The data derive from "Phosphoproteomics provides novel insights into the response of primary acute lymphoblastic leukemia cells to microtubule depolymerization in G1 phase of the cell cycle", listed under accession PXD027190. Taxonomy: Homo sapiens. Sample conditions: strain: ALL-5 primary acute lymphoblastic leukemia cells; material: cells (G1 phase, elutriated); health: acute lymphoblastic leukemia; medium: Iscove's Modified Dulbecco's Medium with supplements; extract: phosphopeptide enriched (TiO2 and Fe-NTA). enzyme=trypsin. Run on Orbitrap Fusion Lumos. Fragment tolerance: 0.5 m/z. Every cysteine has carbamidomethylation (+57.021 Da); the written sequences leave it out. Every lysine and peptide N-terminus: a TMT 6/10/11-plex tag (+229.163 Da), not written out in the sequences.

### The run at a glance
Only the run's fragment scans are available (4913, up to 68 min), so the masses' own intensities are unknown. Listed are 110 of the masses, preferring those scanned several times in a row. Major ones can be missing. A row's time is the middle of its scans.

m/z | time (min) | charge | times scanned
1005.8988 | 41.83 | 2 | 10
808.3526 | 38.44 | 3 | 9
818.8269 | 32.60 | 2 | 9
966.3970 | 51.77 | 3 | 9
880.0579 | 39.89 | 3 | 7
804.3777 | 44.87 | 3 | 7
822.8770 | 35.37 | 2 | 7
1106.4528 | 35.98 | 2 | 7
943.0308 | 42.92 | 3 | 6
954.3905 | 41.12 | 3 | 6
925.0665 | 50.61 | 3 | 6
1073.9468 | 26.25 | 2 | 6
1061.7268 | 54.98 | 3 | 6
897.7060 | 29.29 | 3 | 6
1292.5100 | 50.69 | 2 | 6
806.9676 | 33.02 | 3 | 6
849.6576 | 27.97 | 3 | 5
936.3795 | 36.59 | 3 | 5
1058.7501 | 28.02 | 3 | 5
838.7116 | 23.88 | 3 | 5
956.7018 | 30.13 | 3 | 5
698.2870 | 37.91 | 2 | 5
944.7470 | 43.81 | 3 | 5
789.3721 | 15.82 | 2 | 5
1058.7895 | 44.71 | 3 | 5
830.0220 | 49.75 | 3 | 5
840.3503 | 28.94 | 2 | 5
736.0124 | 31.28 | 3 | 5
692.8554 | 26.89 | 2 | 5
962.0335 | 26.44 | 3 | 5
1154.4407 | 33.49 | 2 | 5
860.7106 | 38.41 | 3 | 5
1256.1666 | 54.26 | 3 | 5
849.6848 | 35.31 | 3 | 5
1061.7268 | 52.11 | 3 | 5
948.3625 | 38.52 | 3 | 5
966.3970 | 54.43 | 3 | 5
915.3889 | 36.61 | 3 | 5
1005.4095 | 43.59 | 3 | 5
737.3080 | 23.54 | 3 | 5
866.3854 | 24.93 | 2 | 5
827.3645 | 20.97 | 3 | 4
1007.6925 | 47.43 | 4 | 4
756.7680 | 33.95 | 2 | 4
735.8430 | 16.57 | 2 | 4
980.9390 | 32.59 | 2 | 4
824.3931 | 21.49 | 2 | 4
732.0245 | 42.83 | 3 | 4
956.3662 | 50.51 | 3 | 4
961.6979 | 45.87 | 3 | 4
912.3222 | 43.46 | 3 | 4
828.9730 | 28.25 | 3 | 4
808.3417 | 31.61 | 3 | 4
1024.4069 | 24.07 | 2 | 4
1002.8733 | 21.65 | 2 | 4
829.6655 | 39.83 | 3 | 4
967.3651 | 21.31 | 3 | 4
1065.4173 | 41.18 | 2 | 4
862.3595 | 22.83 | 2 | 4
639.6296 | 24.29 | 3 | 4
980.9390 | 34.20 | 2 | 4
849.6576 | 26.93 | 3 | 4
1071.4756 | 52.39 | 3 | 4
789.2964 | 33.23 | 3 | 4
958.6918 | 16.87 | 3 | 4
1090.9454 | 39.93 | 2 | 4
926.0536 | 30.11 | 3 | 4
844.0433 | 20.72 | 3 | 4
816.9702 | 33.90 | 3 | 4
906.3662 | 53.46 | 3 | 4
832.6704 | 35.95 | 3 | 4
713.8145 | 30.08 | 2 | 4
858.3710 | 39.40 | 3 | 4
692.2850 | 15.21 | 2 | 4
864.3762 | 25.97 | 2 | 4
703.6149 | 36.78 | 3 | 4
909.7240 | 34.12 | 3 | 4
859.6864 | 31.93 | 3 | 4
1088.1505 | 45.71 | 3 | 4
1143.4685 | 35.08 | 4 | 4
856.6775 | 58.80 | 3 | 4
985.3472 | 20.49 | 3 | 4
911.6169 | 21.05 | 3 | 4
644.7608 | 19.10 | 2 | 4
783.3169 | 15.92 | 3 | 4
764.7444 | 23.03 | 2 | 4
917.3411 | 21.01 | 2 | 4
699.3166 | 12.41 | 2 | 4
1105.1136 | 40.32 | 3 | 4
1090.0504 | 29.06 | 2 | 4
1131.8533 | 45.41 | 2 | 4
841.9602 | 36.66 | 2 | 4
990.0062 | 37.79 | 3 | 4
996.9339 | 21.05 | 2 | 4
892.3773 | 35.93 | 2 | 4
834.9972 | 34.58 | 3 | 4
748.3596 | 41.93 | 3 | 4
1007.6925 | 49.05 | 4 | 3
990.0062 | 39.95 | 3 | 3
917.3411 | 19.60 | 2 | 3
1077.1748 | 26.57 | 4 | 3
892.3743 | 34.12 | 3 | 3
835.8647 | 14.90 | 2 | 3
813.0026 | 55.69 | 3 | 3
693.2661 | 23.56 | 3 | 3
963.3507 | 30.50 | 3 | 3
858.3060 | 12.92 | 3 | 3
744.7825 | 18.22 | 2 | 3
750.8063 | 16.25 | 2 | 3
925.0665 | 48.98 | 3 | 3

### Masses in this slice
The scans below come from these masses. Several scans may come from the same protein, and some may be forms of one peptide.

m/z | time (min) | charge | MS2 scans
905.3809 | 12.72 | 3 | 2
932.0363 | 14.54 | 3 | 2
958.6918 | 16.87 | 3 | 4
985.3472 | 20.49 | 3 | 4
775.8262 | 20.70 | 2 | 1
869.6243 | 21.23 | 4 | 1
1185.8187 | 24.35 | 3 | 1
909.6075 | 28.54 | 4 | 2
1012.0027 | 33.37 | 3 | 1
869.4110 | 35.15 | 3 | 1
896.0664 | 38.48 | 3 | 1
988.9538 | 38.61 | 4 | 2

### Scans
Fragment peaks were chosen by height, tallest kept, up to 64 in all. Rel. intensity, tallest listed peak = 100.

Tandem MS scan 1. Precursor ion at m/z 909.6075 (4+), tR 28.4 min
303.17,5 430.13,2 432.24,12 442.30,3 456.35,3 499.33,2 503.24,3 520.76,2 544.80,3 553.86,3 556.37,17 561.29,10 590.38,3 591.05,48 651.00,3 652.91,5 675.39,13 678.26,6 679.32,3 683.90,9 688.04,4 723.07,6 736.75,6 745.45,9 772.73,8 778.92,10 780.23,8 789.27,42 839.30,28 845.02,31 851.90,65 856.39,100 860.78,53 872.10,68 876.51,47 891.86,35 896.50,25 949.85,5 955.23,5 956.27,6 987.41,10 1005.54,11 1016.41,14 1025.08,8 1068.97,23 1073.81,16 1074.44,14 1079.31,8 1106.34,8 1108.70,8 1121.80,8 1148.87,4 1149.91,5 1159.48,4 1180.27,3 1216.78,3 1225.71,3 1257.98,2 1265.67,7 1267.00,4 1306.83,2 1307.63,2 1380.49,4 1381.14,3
Rank 1: LVPSEREAS(+79.97)PS(+79.97)NSCQDS(+79.97)TDTESNNEEQR - outside chance; or LVPSEREAS(+79.97)PS(+79.97)NSCQDST(+79.97)DTESNNEEQR - outside chance; or LVPSEREAS(+79.97)PSNS(+79.97)CQDS(+79.97)TDTESNNEEQR - outside chance; or LVPSEREAS(+79.97)PSNS(+79.97)CQDST(+79.97)DTESNNEEQR - outside chance
Protein: DNA-binding protein Ikaros (IKZF1, Q13422)
Annotated peaks, taking the likeliest candidate: 591.05 b9-98^2+, 876.51 y7, 789.27 y6, 556.37 b8^2+, 1073.81 b16^2+, 1016.41 b15^2+, 675.39 y5, 432.24 y3, 1005.54 y8, 561.29 y4, 987.41 y8-18, 745.45 y12^2+, 780.23 b12-98^2+, 1106.34 y9, 1025.08 b16-98^2+, 1108.70 b17-98^2+, 1265.67 b19^2+, 723.07 b11-98^2+, 303.17 y2, 1380.49 b21^2+, 1267.00 b20-98^2+, 442.30 b2, 456.35 b6^2+, 503.24 y8^2+, 1216.78 b19-98^2+, 553.86 y9^2+, 520.76 b7^2+

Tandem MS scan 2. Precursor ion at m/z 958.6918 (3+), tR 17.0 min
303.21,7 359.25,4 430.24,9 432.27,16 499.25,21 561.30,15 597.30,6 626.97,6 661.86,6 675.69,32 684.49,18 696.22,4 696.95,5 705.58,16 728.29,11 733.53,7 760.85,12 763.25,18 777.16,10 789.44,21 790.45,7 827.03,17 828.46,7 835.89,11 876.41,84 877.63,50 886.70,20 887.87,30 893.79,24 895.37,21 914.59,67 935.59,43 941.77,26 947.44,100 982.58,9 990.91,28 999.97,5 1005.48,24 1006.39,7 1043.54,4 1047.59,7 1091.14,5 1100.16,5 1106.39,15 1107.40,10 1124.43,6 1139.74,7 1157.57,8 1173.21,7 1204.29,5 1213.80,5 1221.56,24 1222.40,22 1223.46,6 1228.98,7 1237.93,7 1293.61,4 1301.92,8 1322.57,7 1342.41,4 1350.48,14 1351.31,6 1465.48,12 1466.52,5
Rank 1: EAS(+79.97)PSNS(+79.97)CQDSTDTESNNEEQR - uncertain; or EAS(+79.97)PS(+79.97)NSCQDSTDTESNNEEQR - outside chance; or EAS(+79.97)PSNSCQDS(+79.97)TDTESNNEEQR - outside chance
Protein: DNA-binding protein Ikaros (IKZF1, Q13422)
Annotated peaks, taking the likeliest candidate: 876.41 y7, 935.59 b14^2+, 675.69 b9^2+, 1221.56 y10, 1005.48 y8, 895.37 b6, 789.44 y6, 499.25 b3-98, 886.70 b14-98^2+, 684.49 b10-98^2+, 763.25 y13^2+ or b5-18, 827.03 y14^2+, 432.27 y3, 705.58 y12^2+, 561.30 y4, 1106.39 y9, 1350.48 b9, 1465.48 b10, 835.89 b13-98^2+, 777.16 b11^2+, 1107.40 y9 13C, 430.24 b2, 1301.92 b21-98^2+, 1157.57 b18^2+, 1173.21 b19-98^2+, 1139.74 y19^2+, 1006.39 y8 13C, 1322.57 y11, 1047.59 y17^2+, 790.45 y6 13C, 303.21 y2, 1351.31 b9 13C, 597.30 b3, 1124.43 b8-98, 661.86 y11^2+, 1466.52 b10 13C, 999.97 b15^2+, 1043.54 b16^2+, 359.25 b1

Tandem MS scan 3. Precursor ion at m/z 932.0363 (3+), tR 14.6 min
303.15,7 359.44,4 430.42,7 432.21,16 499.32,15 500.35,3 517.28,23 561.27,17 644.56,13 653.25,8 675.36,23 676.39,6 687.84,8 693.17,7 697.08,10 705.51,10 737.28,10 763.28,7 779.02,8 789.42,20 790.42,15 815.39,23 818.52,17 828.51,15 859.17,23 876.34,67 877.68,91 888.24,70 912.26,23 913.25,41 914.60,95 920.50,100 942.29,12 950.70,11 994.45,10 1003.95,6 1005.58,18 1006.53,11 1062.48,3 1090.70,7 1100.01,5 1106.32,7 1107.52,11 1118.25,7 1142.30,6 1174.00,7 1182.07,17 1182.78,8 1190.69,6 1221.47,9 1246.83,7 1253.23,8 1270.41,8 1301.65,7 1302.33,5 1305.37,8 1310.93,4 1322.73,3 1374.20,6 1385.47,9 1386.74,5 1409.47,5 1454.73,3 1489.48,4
Rank 1: EASPSNS(+79.97)CQDSTDTESNNEEQR - uncertain; or EASPSNSCQDS(+79.97)TDTESNNEEQR - outside chance; or EASPS(+79.97)NSCQDSTDTESNNEEQR - outside chance; or EAS(+79.97)PSNSCQDSTDTESNNEEQR - outside chance
Protein: DNA-binding protein Ikaros (IKZF1, Q13422)
Annotated peaks, taking the likeliest candidate: 876.34 y7, 815.39 b6, 517.28 b3, 675.36 y5, 789.42 y6, 1005.58 y8, 561.27 y4, 1182.07 b19^2+, 432.21 y3, 499.32 b3-18, 1006.53 y8 13C, 994.45 b16-18^2+, 705.51 y12^2+, 737.28 b11^2+, 1385.47 b10, 1221.47 y10, 1270.41 b9, 687.84 b11-98^2+, 1106.32 y9, 303.15 y2, 763.28 y13^2+, 1301.65 b21-18^2+, 1142.30 b8, 676.39 y5 13C, 1409.47 y12, 500.35 b3-18 13C

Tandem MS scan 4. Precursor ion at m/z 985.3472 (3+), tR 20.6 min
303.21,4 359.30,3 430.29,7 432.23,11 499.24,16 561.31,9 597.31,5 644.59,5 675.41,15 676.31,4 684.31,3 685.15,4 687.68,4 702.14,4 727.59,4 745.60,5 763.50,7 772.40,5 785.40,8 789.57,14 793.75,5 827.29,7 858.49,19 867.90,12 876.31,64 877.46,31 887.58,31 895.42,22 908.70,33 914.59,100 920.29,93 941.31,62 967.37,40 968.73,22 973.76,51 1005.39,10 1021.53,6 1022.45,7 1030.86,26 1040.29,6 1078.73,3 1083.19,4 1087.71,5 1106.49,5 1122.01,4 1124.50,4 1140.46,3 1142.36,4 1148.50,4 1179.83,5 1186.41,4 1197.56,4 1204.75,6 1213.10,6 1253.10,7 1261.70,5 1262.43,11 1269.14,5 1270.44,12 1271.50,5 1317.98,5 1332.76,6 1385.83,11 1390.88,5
Rank 1: EAS(+79.97)PSNSCQDS(+79.97)T(+79.97)DTESNNEEQR - outside chance; or EAS(+79.97)PSNSCQDS(+79.97)TDT(+79.97)ESNNEEQR - outside chance; or EAS(+79.97)PSNSCQDST(+79.97)DT(+79.97)ESNNEEQR - outside chance; or EAS(+79.97)PSNS(+79.97)CQDSTDT(+79.97)ESNNEEQR - outside chance
Protein: DNA-binding protein Ikaros (IKZF1, Q13422), if the peptide is right
Annotated peaks, taking the likeliest candidate: 876.31 y7, 877.46 y7 13C, 895.42 b6, 858.49 b12-18^2+ or y7-18, 499.24 b3-98, 675.41 y5, 789.57 y6, 1270.44 b9, 432.23 y3, 1005.39 y8, 561.31 y4, 785.40 y12^2+, 1253.10 b19-18^2+, 430.29 b2, 1213.10 b19-98^2+, 1271.50 b9 13C, 793.75 y13-98^2+, 597.31 b3, 772.40 y6-17, 1106.49 y9, 1197.56 b18^2+, 1124.50 b8-18, 1142.36 b8, 1148.50 b18-98^2+, 303.21 y2, 1140.46 b17^2+, 359.30 b1

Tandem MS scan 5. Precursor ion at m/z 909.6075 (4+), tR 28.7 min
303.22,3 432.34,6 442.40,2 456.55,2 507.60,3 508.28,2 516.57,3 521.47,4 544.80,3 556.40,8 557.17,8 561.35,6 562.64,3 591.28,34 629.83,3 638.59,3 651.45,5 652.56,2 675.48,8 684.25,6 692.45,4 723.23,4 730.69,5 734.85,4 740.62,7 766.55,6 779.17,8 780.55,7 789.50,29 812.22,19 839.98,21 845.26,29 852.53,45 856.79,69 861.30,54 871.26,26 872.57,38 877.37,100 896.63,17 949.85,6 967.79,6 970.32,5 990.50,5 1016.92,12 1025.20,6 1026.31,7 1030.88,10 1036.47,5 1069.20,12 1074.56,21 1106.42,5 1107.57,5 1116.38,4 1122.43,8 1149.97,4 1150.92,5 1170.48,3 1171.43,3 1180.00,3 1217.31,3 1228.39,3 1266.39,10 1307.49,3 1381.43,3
Rank 1: LVPSEREAS(+79.97)PS(+79.97)NSCQDSTDTES(+79.97)NNEEQR - outside chance; or LVPSEREAS(+79.97)PS(+79.97)NSCQDS(+79.97)TDTESNNEEQR - outside chance; or LVPSEREAS(+79.97)PS(+79.97)NSCQDST(+79.97)DTESNNEEQR - outside chance; or LVPSEREAS(+79.97)PSNS(+79.97)CQDSTDTES(+79.97)NNEEQR - outside chance
Protein: DNA-binding protein Ikaros (IKZF1, Q13422), if the peptide is right
Annotated peaks, taking the likeliest candidate: 872.57 b13^2+, 591.28 b9-98^2+, 789.50 y6, 1016.92 b15^2+, 675.48 y5, 556.40 b8^2+, 1025.20 b16-98^2+, 432.34 y3, 561.35 y4, 990.50 y16^2+, 303.22 y2, 544.80 y9-98^2+, 442.40 b2

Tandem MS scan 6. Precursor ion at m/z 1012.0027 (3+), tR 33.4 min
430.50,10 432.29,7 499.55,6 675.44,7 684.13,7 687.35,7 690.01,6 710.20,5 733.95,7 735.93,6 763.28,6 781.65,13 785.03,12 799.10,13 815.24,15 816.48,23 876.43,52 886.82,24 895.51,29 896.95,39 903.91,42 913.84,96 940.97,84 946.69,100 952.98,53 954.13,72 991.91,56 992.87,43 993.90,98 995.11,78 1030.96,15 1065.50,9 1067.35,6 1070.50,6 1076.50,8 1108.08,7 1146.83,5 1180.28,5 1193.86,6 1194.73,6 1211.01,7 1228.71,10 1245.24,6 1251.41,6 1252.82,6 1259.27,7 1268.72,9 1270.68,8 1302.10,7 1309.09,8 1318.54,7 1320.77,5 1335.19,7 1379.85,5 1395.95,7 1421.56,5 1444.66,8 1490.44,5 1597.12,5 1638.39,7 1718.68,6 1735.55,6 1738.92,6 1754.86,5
Rank 1: EAS(+79.97)PSNS(+79.97)CQDS(+79.97)TDT(+79.97)ESNNEEQR - outside chance; or EAS(+79.97)PSNS(+79.97)CQDS(+79.97)T(+79.97)DTESNNEEQR - outside chance; or EAS(+79.97)PSNS(+79.97)CQDST(+79.97)DT(+79.97)ESNNEEQR - outside chance
Protein: DNA-binding protein Ikaros (IKZF1, Q13422), if the peptide is right
Annotated peaks, taking the likeliest candidate: 876.43 y7, 895.51 b6, 1030.96 b15-98^2+, 781.65 b5, 430.50 b2, 1228.71 b18-18^2+, 432.29 y3, 1302.10 b19^2+, 675.44 y5, 1070.50 y16^2+, 499.55 b3-98, 1421.56 b21-18^2+

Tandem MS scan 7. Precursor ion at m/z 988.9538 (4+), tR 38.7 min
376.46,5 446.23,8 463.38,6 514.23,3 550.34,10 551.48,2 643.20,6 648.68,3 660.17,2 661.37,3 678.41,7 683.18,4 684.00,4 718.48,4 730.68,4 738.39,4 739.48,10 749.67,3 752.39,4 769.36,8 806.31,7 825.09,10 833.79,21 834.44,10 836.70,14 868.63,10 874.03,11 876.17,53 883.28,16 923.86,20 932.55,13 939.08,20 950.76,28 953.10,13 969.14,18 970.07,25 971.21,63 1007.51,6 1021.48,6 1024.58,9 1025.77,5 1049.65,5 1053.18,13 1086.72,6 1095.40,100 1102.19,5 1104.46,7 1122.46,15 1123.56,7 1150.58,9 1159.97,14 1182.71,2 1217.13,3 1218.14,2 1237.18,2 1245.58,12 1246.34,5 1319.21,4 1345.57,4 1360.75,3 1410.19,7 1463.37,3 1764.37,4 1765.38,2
Rank 1: ESPPVS(+79.97)DTPDEGDEPMPIPEDLSTTSGGQQSSK - favoured; or ES(+79.97)PPVSDTPDEGDEPMPIPEDLSTTSGGQQSSK - outside chance
Protein: DNA-binding protein Ikaros (IKZF1, Q13422)
Annotated peaks, taking the likeliest candidate: 1095.40 y19^2+, 876.17 y15^2+, 1122.46 b8, 1159.97 y20^2+, 1053.18 b18-98^2+, 932.55 y16^2+, 1245.58 y22^2+, 550.34 y3, 739.48 b5, 1150.58 b19^2+ or y20-18^2+, 1024.58 b8-98, 446.23 b2, 1104.46 b8-18, 806.31 y5, 1123.56 b8 13C, 678.41 y4, 1007.51 y8, 1021.48 b7, 463.38 y2, 1025.77 b8-98 13C, 376.46 y1, 661.37 y4-17, 1217.13 y21^2+, 551.48 y3 13C

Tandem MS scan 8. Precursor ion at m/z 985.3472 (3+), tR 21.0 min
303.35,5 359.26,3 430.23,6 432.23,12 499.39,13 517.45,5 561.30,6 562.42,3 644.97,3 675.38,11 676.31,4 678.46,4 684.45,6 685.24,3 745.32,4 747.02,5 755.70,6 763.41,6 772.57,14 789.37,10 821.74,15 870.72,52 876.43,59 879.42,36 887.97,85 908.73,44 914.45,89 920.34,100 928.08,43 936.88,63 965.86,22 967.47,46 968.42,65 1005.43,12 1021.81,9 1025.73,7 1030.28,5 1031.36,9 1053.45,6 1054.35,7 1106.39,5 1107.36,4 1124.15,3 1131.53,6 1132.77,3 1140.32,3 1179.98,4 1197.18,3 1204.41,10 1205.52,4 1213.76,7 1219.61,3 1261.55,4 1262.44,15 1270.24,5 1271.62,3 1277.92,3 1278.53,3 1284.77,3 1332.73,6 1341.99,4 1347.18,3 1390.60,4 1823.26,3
Rank 1: EAS(+79.97)PS(+79.97)NSCQDS(+79.97)TDTESNNEEQR - outside chance; or EAS(+79.97)PSNS(+79.97)CQDS(+79.97)TDTESNNEEQR - outside chance; or EAS(+79.97)PS(+79.97)NSCQDST(+79.97)DTESNNEEQR - outside chance; or EAS(+79.97)PSNS(+79.97)CQDST(+79.97)DTESNNEEQR - outside chance
Protein: DNA-binding protein Ikaros (IKZF1, Q13422), if the peptide is right
Annotated peaks, taking the likeliest candidate: 876.43 y7, 499.39 b3-98, 432.23 y3, 1005.43 y8, 675.38 y5, 789.37 y6, 1204.41 b8-18, 561.30 y4, 763.41 b5-98, 430.23 b2, 1106.39 y9, 1107.36 y9 13C, 1205.52 b8-18 13C, 745.32 y12^2+, 1390.60 b21^2+, 1140.32 b17^2+, 1277.92 b20-98^2+, 562.42 y4 13C, 359.26 b1

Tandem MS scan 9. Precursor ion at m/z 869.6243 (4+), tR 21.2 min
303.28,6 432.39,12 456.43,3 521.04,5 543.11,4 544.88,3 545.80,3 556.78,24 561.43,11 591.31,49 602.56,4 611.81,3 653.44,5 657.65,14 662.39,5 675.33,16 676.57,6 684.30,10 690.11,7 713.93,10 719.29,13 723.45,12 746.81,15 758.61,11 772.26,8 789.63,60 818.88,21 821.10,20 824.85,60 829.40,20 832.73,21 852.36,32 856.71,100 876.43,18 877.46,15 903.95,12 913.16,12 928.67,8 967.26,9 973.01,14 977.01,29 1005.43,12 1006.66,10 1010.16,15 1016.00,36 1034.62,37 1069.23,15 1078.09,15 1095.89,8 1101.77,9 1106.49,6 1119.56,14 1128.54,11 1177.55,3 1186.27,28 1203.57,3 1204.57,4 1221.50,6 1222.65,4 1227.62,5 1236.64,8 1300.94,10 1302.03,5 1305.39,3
Rank 1: LVPSEREAS(+79.97)PSNSCQDSTDTESNNEEQR - uncertain; or LVPSEREASPSNS(+79.97)CQDSTDTESNNEEQR - outside chance; or LVPSEREASPSNSCQDS(+79.97)TDTESNNEEQR - outside chance; or LVPSEREASPS(+79.97)NSCQDSTDTESNNEEQR - outside chance
Protein: DNA-binding protein Ikaros (IKZF1, Q13422)
Annotated peaks, taking the likeliest candidate: 789.63 y6, 591.31 b9-98^2+, 832.73 b13^2+, 876.43 y7, 675.33 y5, 432.39 y3, 1005.43 y8, 561.43 y4, 1300.94 b21^2+, 303.28 y2, 1106.49 y9, 1221.50 y10, 521.04 b7^2+, 1222.65 y10 13C, 1204.57 y10-17, 456.43 b6^2+, 1203.57 y10-18

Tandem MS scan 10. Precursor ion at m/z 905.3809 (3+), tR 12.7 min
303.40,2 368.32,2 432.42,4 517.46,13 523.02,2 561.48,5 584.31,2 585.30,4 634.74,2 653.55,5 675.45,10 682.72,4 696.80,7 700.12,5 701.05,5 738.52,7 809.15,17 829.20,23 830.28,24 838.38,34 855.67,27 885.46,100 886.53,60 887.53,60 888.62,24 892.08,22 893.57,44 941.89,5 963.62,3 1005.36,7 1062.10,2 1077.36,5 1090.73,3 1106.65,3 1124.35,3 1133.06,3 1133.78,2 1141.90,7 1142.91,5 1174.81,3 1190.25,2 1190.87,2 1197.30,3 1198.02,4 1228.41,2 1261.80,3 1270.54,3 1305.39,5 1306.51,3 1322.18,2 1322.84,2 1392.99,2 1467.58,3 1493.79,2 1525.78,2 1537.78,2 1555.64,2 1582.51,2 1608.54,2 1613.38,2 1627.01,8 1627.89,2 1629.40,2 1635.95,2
Rank 1: EASPSNSCQDSTDTESNNEEQR - secure
Protein: DNA-binding protein Ikaros (IKZF1, Q13422)
Annotated peaks: 885.46 b7-17, 886.53 b7-17 13C, 855.67 b14^2+, 517.46 b3, 675.45 y5, 738.52 b12-18^2+, 1141.90 b19^2+, 1005.36 y8, 561.48 y4, 432.42 y3, 1106.65 y9, 1133.06 b19-18^2+, 963.62 b16^2+, 1270.54 b21^2+, 1493.79 b12, 303.40 y2

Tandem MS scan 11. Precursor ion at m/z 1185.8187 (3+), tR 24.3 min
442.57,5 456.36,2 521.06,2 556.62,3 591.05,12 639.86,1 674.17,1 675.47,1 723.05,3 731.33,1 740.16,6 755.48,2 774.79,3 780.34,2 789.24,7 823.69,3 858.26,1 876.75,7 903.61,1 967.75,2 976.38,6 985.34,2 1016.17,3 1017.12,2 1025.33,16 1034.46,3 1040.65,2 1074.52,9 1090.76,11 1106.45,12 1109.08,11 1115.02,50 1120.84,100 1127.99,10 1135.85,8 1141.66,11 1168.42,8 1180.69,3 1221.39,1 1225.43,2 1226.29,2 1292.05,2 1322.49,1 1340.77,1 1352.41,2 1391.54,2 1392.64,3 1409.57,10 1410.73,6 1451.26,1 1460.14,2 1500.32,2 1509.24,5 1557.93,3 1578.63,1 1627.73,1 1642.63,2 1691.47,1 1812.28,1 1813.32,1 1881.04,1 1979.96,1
Rank 1: LVPSEREAS(+79.97)PS(+79.97)NSCQDSTDTESNNEEQR - uncertain; or LVPSEREAS(+79.97)PSNS(+79.97)CQDSTDTESNNEEQR - outside chance
Protein: DNA-binding protein Ikaros (IKZF1, Q13422)
Annotated peaks, taking the likeliest candidate: 1025.33 b16-98^2+, 591.05 b9-98^2+, 1106.45 y9, 1090.76 y18^2+ or y19-98^2+, 1409.57 y12, 1168.42 b18^2+, 789.24 y6, 1410.73 y12 13C, 556.62 b8^2+, 1180.69 b9-98, 823.69 b13-98^2+, 723.05 b11-98^2+, 967.75 b15-98^2+, 780.34 b12-98^2+, 755.48 b5, 1460.14 y25-98^2+, 1391.54 y12-18, 1225.43 b19^2+

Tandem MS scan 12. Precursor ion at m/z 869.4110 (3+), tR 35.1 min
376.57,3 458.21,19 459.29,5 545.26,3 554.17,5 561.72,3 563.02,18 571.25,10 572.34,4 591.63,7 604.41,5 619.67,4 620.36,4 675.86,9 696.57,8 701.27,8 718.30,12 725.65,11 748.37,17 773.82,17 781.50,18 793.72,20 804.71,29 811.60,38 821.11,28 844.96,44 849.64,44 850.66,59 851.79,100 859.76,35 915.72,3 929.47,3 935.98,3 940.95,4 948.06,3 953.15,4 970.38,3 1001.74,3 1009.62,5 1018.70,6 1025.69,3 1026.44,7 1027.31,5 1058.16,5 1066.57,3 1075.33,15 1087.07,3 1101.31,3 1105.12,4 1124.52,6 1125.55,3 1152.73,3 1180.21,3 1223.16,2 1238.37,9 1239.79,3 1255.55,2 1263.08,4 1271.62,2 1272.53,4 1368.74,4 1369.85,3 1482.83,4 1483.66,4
Rank 1: LGADGAGS(+79.97)TESLGGPPETELPEGR - uncertain; or LGADGAGSTES(+79.97)LGGPPETELPEGR - outside chance; or LGADGAGST(+79.97)ESLGGPPETELPEGR - outside chance
Protein: Coiled-coil domain-containing protein 88B (CCDC88B, A6NC98)
Annotated peaks, taking the likeliest candidate: 458.21 y4, 563.02 y10^2+, 781.50 b15-18^2+, 1075.33 b20^2+, 571.25 y5, 1238.37 y12, 675.86 b12-18^2+, 1124.52 y10, 459.29 y4 13C, 1368.74 b12, 619.67 y12^2+, 572.34 y5 13C, 1125.55 y10 13C, 1369.85 b12 13C, 1255.55 b11

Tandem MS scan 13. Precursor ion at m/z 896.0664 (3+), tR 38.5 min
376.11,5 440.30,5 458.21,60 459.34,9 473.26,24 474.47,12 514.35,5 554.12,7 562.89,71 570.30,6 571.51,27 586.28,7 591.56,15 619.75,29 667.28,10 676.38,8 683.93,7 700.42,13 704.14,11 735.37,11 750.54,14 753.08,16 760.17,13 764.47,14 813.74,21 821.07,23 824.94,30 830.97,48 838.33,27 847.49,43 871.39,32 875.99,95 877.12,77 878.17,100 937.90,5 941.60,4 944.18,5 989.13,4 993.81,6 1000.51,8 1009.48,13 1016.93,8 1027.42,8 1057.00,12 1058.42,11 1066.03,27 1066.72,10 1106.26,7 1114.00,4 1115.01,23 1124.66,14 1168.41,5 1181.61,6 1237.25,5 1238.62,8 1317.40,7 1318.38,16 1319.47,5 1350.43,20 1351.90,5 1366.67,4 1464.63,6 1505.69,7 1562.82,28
Rank 1: LGADGAGS(+79.97)TES(+79.97)LGGPPETELPEGR - favoured; or LGADGAGS(+79.97)T(+79.97)ESLGGPPETELPEGR - outside chance; or LGADGAGST(+79.97)ES(+79.97)LGGPPETELPEGR - outside chance
Protein: Coiled-coil domain-containing protein 88B (CCDC88B, A6NC98)
Annotated peaks, taking the likeliest candidate: 562.89 y10^2+, 458.21 y4, 619.75 y12^2+ or b11-98^2+, 1562.82 b14, 571.51 y5, 1066.03 b20-98^2+, 1115.01 b20^2+ or b21-98^2+, 591.56 y11^2+, 1124.66 y10, 1009.48 b19-98^2+ or y9-18, 700.42 y6, 760.17 y14^2+, 1058.42 b19^2+, 459.34 y4 13C, 1027.42 y9, 1238.62 y12, 586.28 b4, 1505.69 b13, 1106.26 b20-18^2+, 1181.61 y11, 1464.63 b14-98, 937.90 y18-98^2+, 440.30 y4-18, 514.35 y9^2+, 1351.90 y13, 941.60 b9-98

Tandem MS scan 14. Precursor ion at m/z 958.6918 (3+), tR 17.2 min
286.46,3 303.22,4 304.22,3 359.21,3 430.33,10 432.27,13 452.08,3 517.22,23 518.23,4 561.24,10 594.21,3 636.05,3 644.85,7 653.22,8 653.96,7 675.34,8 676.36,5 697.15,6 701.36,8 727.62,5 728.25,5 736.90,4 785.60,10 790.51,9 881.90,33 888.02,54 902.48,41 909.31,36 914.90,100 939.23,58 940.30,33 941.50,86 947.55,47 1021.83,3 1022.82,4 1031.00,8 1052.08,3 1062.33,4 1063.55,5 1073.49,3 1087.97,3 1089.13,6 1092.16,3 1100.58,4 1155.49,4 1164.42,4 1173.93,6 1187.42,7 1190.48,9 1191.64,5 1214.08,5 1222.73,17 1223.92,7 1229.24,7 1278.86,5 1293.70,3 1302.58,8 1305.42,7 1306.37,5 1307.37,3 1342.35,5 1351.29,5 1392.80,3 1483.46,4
Rank 1: EASPSNSCQDS(+79.97)TDTES(+79.97)NNEEQR - outside chance; or EASPSNSCQDST(+79.97)DTES(+79.97)NNEEQR - outside chance; or EASPSNSCQDSTDT(+79.97)ES(+79.97)NNEEQR - outside chance; or EASPSNSCQDS(+79.97)TDT(+79.97)ESNNEEQR - outside chance
Protein: DNA-binding protein Ikaros (IKZF1, Q13422)
Annotated peaks, taking the likeliest candidate: 902.48 b7, 517.22 b3, 1222.73 y20^2+, 432.27 y3, 785.60 y12^2+, 430.33 b2, 561.24 y4, 1190.48 b9, 701.36 b5, 675.34 y5, 1305.42 b10, 1173.93 y20-98^2+, 1306.37 b10 13C, 1191.64 b9 13C, 518.23 b3 13C, 303.22 y2, 1062.33 b8, 1100.58 b17^2+, 359.21 b1

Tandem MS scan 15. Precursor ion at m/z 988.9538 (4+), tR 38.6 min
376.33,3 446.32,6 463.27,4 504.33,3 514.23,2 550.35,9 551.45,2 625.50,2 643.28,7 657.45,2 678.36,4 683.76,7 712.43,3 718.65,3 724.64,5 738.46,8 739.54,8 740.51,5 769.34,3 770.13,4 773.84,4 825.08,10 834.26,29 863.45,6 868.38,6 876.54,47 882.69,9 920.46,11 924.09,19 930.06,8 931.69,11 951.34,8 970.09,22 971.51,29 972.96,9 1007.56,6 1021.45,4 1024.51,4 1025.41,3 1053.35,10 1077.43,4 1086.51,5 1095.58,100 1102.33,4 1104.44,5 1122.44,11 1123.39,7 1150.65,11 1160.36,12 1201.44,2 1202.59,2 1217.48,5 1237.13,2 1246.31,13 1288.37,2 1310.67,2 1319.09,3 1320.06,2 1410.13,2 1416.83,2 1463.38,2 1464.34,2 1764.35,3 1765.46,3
Rank 1: ESPPVS(+79.97)DTPDEGDEPMPIPEDLSTTSGGQQSSK - favoured; or ES(+79.97)PPVSDTPDEGDEPMPIPEDLSTTSGGQQSSK - outside chance
Protein: DNA-binding protein Ikaros (IKZF1, Q13422)
Annotated peaks, taking the likeliest candidate: 931.69 b15^2+, 1122.44 b8, 1150.65 b19^2+ or y20-18^2+, 920.46 y7, 1053.35 b18-98^2+, 550.35 y3, 882.69 b15-98^2+ or b14^2+, 739.54 b5, 1123.39 b8 13C, 863.45 y6, 1007.56 y8, 1104.44 b8-18, 1217.48 y21^2+, 1021.45 b7, 678.36 y4, 463.27 y2, 1102.33 b18^2+, 1024.51 b8-98, 1025.41 b8-98 13C, 376.33 y1, 504.33 y8^2+, 551.45 y3 13C

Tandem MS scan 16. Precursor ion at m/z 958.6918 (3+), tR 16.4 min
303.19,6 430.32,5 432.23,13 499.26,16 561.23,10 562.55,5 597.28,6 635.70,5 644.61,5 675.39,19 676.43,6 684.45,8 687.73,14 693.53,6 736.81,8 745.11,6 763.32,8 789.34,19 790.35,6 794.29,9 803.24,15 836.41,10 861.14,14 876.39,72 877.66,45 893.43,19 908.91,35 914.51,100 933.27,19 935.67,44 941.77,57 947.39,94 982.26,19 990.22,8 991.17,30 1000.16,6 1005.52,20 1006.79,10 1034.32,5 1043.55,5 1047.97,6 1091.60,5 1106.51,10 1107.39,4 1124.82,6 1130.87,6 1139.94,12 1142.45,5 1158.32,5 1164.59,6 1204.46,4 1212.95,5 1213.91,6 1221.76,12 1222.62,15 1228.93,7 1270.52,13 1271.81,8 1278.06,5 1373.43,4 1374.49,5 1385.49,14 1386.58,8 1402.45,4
Compared with scan 10, the neutral mass is about 159.93 Da heavier. Shared peaks include scan 10's y2, y3, y4, y5, y8 and y9. Shifted by that mass, divided by the ion's charge: scan 10's b14^2+ to 935.67, b16^2+ to 1043.55, b19^2+ to 1221.76.
Rank 1: EAS(+79.97)PSNSCQDST(+79.97)DTESNNEEQR - favoured; or EAS(+79.97)PSNSCQDS(+79.97)TDTESNNEEQR - outside chance; or EAS(+79.97)PSNSCQDSTDT(+79.97)ESNNEEQR - outside chance
Protein: DNA-binding protein Ikaros (IKZF1, Q13422)
Annotated peaks, taking the likeliest candidate: 876.39 y7, 941.77 y16-98^2+, 935.67 b14^2+, 1005.52 y8, 675.39 y5, 789.34 y6, 499.26 b3-98, 803.24 y13^2+, 1385.49 b10, 687.73 b11-98^2+, 432.23 y3, 1270.52 b9, 1221.76 b19^2+, 561.23 y4, 1106.51 y9, 763.32 b5-18, 1386.58 b10 13C, 597.28 b3, 303.19 y2, 790.35 y6 13C, 676.43 y5 13C, 1374.49 b11-98, 1034.32 b16-18^2+, 430.32 b2, 1043.55 b16^2+, 1142.45 b8, 1212.95 b19-18^2+, 1107.39 y9 13C, 1204.46 y10-17, 1402.45 y11

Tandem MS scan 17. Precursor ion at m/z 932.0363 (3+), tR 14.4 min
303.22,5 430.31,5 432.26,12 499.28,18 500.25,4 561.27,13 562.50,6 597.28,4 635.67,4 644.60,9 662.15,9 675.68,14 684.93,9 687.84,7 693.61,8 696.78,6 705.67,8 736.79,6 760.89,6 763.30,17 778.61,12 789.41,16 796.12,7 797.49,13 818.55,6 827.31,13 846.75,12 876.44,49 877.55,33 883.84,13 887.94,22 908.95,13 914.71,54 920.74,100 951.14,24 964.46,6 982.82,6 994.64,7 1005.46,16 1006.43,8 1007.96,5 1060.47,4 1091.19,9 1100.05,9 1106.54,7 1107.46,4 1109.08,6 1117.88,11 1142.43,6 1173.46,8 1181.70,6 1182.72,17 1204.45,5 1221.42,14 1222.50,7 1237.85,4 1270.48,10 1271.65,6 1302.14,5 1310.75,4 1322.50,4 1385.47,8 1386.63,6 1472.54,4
Relative to scan 10, this peptide measures about 79.97 Da heavier. Shared peaks include that scan's y2, y3, y4, y8 and y9. Moved by the same mass, divided by the ion's charge: scan 10's b3 to 597.28, b21^2+ to 1310.75.
Rank 1: EAS(+79.97)PSNSCQDSTDTESNNEEQR - probable; or EASPS(+79.97)NSCQDSTDTESNNEEQR - outside chance
Protein: DNA-binding protein Ikaros (IKZF1, Q13422)
Annotated peaks, taking the likeliest candidate: 876.44 y7, 877.55 y7 13C, 499.28 b3-98, 763.30 y13^2+ or b5-18, 789.41 y6, 1005.46 y8, 1221.42 y10, 797.49 b6-98, 827.31 y14^2+, 561.27 y4, 846.75 b14-98^2+, 432.26 y3, 778.61 b12-18^2+, 1117.88 b18^2+, 1270.48 b9, 662.15 y11^2+, 1385.47 b10, 1006.43 y8 13C, 1222.50 y10 13C, 1106.54 y9, 796.12 b13-98^2+, 687.84 b11-98^2+, 1142.43 b8, 736.79 b11^2+, 964.46 b7-18, 1386.63 b10 13C, 1271.65 b9 13C, 303.22 y2, 430.31 b2, 1204.45 y10-17, 597.28 b3, 1107.46 y9 13C, 1060.47 b17^2+, 1322.50 y11, 1472.54 b11, 1310.75 b21^2+, 500.25 b3-98 13C

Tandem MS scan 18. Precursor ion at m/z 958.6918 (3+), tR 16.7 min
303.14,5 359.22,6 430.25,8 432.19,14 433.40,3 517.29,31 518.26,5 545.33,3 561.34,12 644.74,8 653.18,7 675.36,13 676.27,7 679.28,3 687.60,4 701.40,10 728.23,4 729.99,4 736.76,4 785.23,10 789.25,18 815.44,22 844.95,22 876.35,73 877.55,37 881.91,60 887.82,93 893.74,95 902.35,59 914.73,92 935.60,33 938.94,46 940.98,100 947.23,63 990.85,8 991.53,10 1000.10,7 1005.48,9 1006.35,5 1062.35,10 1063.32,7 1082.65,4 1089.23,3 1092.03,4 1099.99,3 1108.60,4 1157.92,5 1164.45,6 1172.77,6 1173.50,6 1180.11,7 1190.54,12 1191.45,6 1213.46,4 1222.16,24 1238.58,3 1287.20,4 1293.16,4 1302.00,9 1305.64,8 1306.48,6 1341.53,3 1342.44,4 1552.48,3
Compared with scan 17, the neutral mass is about 79.97 Da heavier. Recurring here: scan 17's b2, y2, y3, y4, y6, y7 and y8.
Rank 1: EASPSNSCQDS(+79.97)TDT(+79.97)ESNNEEQR - uncertain; or EASPSNSCQDS(+79.97)T(+79.97)DTESNNEEQR - outside chance; or EASPSNSCQDST(+79.97)DT(+79.97)ESNNEEQR - outside chance
Protein: DNA-binding protein Ikaros (IKZF1, Q13422)
Annotated peaks, taking the likeliest candidate: 876.35 y7, 902.35 b7, 877.55 y7 13C, 935.60 b14^2+, 517.29 b3, 1222.16 b19^2+, 815.44 b6, 844.95 b13^2+, 789.25 y6, 432.19 y3, 675.36 y5, 561.34 y4, 1190.54 b9, 701.40 b5, 1062.35 b8, 785.23 y12^2+, 1005.48 y8, 990.85 b15-18^2+, 430.25 b2, 1305.64 b10, 1000.10 b15^2+, 676.27 y5 13C, 1063.32 b8 13C, 1306.48 b10 13C, 359.22 b1, 1191.45 b9 13C, 1006.35 y8 13C, 518.26 b3 13C, 303.14 y2, 1108.60 b18-98^2+, 1552.48 y12-17, 1341.53 b21-18^2+

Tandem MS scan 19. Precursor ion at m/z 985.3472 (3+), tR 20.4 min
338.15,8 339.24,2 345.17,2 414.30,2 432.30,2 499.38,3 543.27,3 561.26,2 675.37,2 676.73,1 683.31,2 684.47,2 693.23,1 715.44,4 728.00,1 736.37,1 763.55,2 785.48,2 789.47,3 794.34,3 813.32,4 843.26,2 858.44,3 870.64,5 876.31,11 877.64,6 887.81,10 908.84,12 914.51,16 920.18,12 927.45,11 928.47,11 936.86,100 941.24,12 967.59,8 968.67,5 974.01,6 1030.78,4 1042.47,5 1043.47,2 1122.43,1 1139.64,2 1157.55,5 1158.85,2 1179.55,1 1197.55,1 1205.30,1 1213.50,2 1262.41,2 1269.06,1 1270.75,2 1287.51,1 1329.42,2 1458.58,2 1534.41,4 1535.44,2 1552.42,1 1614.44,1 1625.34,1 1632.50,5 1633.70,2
Rank 1: EAS(+79.97)PSNSCQDS(+79.97)T(+79.97)DTESNNEEQR - outside chance; or EAS(+79.97)PSNSCQDS(+79.97)TDT(+79.97)ESNNEEQR - outside chance; or EAS(+79.97)PSNSCQDS(+79.97)TDTES(+79.97)NNEEQR - outside chance
Protein: DNA-binding protein Ikaros (IKZF1, Q13422), if the peptide is right
Annotated peaks, taking the likeliest candidate: 876.31 y7, 338.15 y5^2+, 543.27 y4-18, 789.47 y6, 499.38 b3-98, 843.26 y13^2+, 432.30 y3, 683.31 b5-98, 1287.51 b10-98

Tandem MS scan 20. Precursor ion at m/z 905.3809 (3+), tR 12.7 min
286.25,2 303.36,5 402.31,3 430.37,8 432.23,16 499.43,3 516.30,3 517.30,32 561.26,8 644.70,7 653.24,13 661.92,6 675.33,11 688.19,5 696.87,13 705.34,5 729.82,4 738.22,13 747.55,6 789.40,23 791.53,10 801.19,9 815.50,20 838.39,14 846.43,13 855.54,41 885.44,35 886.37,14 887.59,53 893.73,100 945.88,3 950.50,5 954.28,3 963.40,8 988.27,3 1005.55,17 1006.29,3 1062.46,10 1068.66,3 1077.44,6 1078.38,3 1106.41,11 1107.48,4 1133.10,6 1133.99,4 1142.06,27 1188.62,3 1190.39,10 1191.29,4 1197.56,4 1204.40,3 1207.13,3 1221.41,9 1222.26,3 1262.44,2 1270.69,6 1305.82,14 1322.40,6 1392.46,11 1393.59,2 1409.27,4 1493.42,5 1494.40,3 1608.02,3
Same precursor as scan 10 and at about the same time. The peaks in common include that scan's b19^2+, b21^2+, y2, y3, y4, y5, y8 and y9.
Rank 1: EASPSNSCQDSTDTESNNEEQR - secure
Protein: DNA-binding protein Ikaros (IKZF1, Q13422)
Annotated peaks: 855.54 b14^2+, 885.44 b7-17, 517.30 b3, 1142.06 b19^2+, 789.40 y6, 815.50 b6, 1005.55 y8, 432.23 y3, 886.37 b7-17 13C, 1305.82 b10, 738.22 b12-18^2+, 846.43 b14-18^2+, 675.33 y5, 1106.41 y9, 1392.46 b11, 1190.39 b9, 1062.46 b8, 1221.41 y10, 430.37 b2, 963.40 b16^2+, 561.26 y4, 1322.40 y11, 661.92 y11^2+, 1133.10 b19-18^2+, 747.55 b12^2+, 1077.44 b18^2+, 1270.69 b21^2+, 303.36 y2, 705.34 y12^2+, 950.50 y16^2+, 1197.56 b20-18^2+, 1107.48 y9 13C, 1191.29 b9 13C, 1222.26 y10 13C, 1068.66 b18-18^2+, 1204.40 y10-17, 402.31 a2, 499.43 b3-18, 286.25 y2-17, 1393.59 b11 13C

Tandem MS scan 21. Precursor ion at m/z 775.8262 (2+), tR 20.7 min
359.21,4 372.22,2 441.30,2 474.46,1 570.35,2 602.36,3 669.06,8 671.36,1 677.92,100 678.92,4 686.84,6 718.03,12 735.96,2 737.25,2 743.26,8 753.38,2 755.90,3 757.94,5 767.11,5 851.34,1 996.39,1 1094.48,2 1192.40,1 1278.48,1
Rank 1: AAS(+79.97)ENS(+79.97)QDALR - probable
Protein: DNA-binding protein Ikaros (IKZF1, Q13422)
Annotated peaks: 359.21 y3, 602.36 y5, 1094.48 b8-98, 441.30 b3-98, 570.35 b4-98, 372.22 b2, 1192.40 b8, 671.36 y6-98, 851.34 b6-98, 1278.48 b10-98

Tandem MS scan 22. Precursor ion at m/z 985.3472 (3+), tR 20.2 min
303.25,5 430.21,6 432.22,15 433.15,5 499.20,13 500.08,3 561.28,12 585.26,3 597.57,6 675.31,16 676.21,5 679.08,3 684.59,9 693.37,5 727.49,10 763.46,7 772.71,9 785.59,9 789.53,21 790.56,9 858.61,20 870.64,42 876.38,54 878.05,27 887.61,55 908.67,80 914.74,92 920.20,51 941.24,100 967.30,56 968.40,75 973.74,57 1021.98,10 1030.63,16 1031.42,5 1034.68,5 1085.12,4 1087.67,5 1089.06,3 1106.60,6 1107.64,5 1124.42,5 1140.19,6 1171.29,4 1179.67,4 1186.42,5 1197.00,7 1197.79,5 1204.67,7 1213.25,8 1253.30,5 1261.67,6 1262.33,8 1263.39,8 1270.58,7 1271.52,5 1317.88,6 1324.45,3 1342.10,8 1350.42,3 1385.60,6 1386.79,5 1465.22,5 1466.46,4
Rank 1: EAS(+79.97)PSNSCQDS(+79.97)T(+79.97)DTESNNEEQR - outside chance; or EAS(+79.97)PSNSCQDS(+79.97)TDT(+79.97)ESNNEEQR - outside chance; or EAS(+79.97)PSNS(+79.97)CQDS(+79.97)TDTESNNEEQR - outside chance; or EAS(+79.97)PS(+79.97)NSCQDS(+79.97)TDTESNNEEQR - outside chance
Protein: DNA-binding protein Ikaros (IKZF1, Q13422), if the peptide is right
Annotated peaks, taking the likeliest candidate: 876.38 y7, 789.53 y6, 1030.63 y16^2+, 675.31 y5, 432.22 y3, 499.20 b3-98, 561.28 y4, 790.56 y6 13C, 785.59 y12^2+, 1213.25 b19-98^2+, 1270.58 b9, 1106.60 y9, 1385.60 b10, 430.21 b2, 303.25 y2, 433.15 y3 13C, 1124.42 b8-18, 1271.52 b9 13C, 1386.79 b10 13C, 1107.64 y9 13C, 1179.67 y19^2+, 500.08 b3-98 13C

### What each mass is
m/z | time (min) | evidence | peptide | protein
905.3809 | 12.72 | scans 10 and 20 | EASPSNSCQDSTDTESNNEEQR | IKZF1
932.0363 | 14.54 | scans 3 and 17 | EAS(+79.97)PSNSCQDSTDTESNNEEQR (site uncertain) | IKZF1
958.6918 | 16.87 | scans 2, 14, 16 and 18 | EAS(+79.97)PSNSCQDST(+79.97)DTESNNEEQR (site uncertain) | IKZF1
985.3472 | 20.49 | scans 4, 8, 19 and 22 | EAS(+79.97)PSNSCQDS(+79.97)T(+79.97)DTESNNEEQR (only a guess) | IKZF1, if the peptide is right
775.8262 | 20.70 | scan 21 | AAS(+79.97)ENS(+79.97)QDALR | IKZF1
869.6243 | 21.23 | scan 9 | LVPSEREAS(+79.97)PSNSCQDSTDTESNNEEQR (site uncertain) | IKZF1
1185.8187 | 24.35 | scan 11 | LVPSEREAS(+79.97)PS(+79.97)NSCQDSTDTESNNEEQR (site uncertain) | IKZF1
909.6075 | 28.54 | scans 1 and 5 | LVPSEREAS(+79.97)PS(+79.97)NSCQDS(+79.97)TDTESNNEEQR (site uncertain) | IKZF1
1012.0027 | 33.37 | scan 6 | EAS(+79.97)PSNS(+79.97)CQDS(+79.97)TDT(+79.97)ESNNEEQR (only a guess) | IKZF1, if the peptide is right
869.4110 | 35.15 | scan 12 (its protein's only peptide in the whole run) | LGADGAGS(+79.97)TESLGGPPETELPEGR (site uncertain) | CCDC88B (rests on one peptide)
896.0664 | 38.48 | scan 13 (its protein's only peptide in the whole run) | LGADGAGS(+79.97)TES(+79.97)LGGPPETELPEGR (site uncertain) | CCDC88B (rests on one peptide)
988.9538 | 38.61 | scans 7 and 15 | ESPPVS(+79.97)DTPDEGDEPMPIPEDLSTTSGGQQSSK (site uncertain) | IKZF1

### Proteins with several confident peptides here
- Scans 1, 2, 3, 7, 9, 10, 11, 14, 15, 16, 17, 18, 20 and 21: 4 peptides of DNA-binding protein Ikaros (IKZF1, Q13422). These scans cover residues 16-48, 381-408 and 440-450 of its 519 residues. Scans 4, 5, 6, 8, 19 and 22 may belong here too.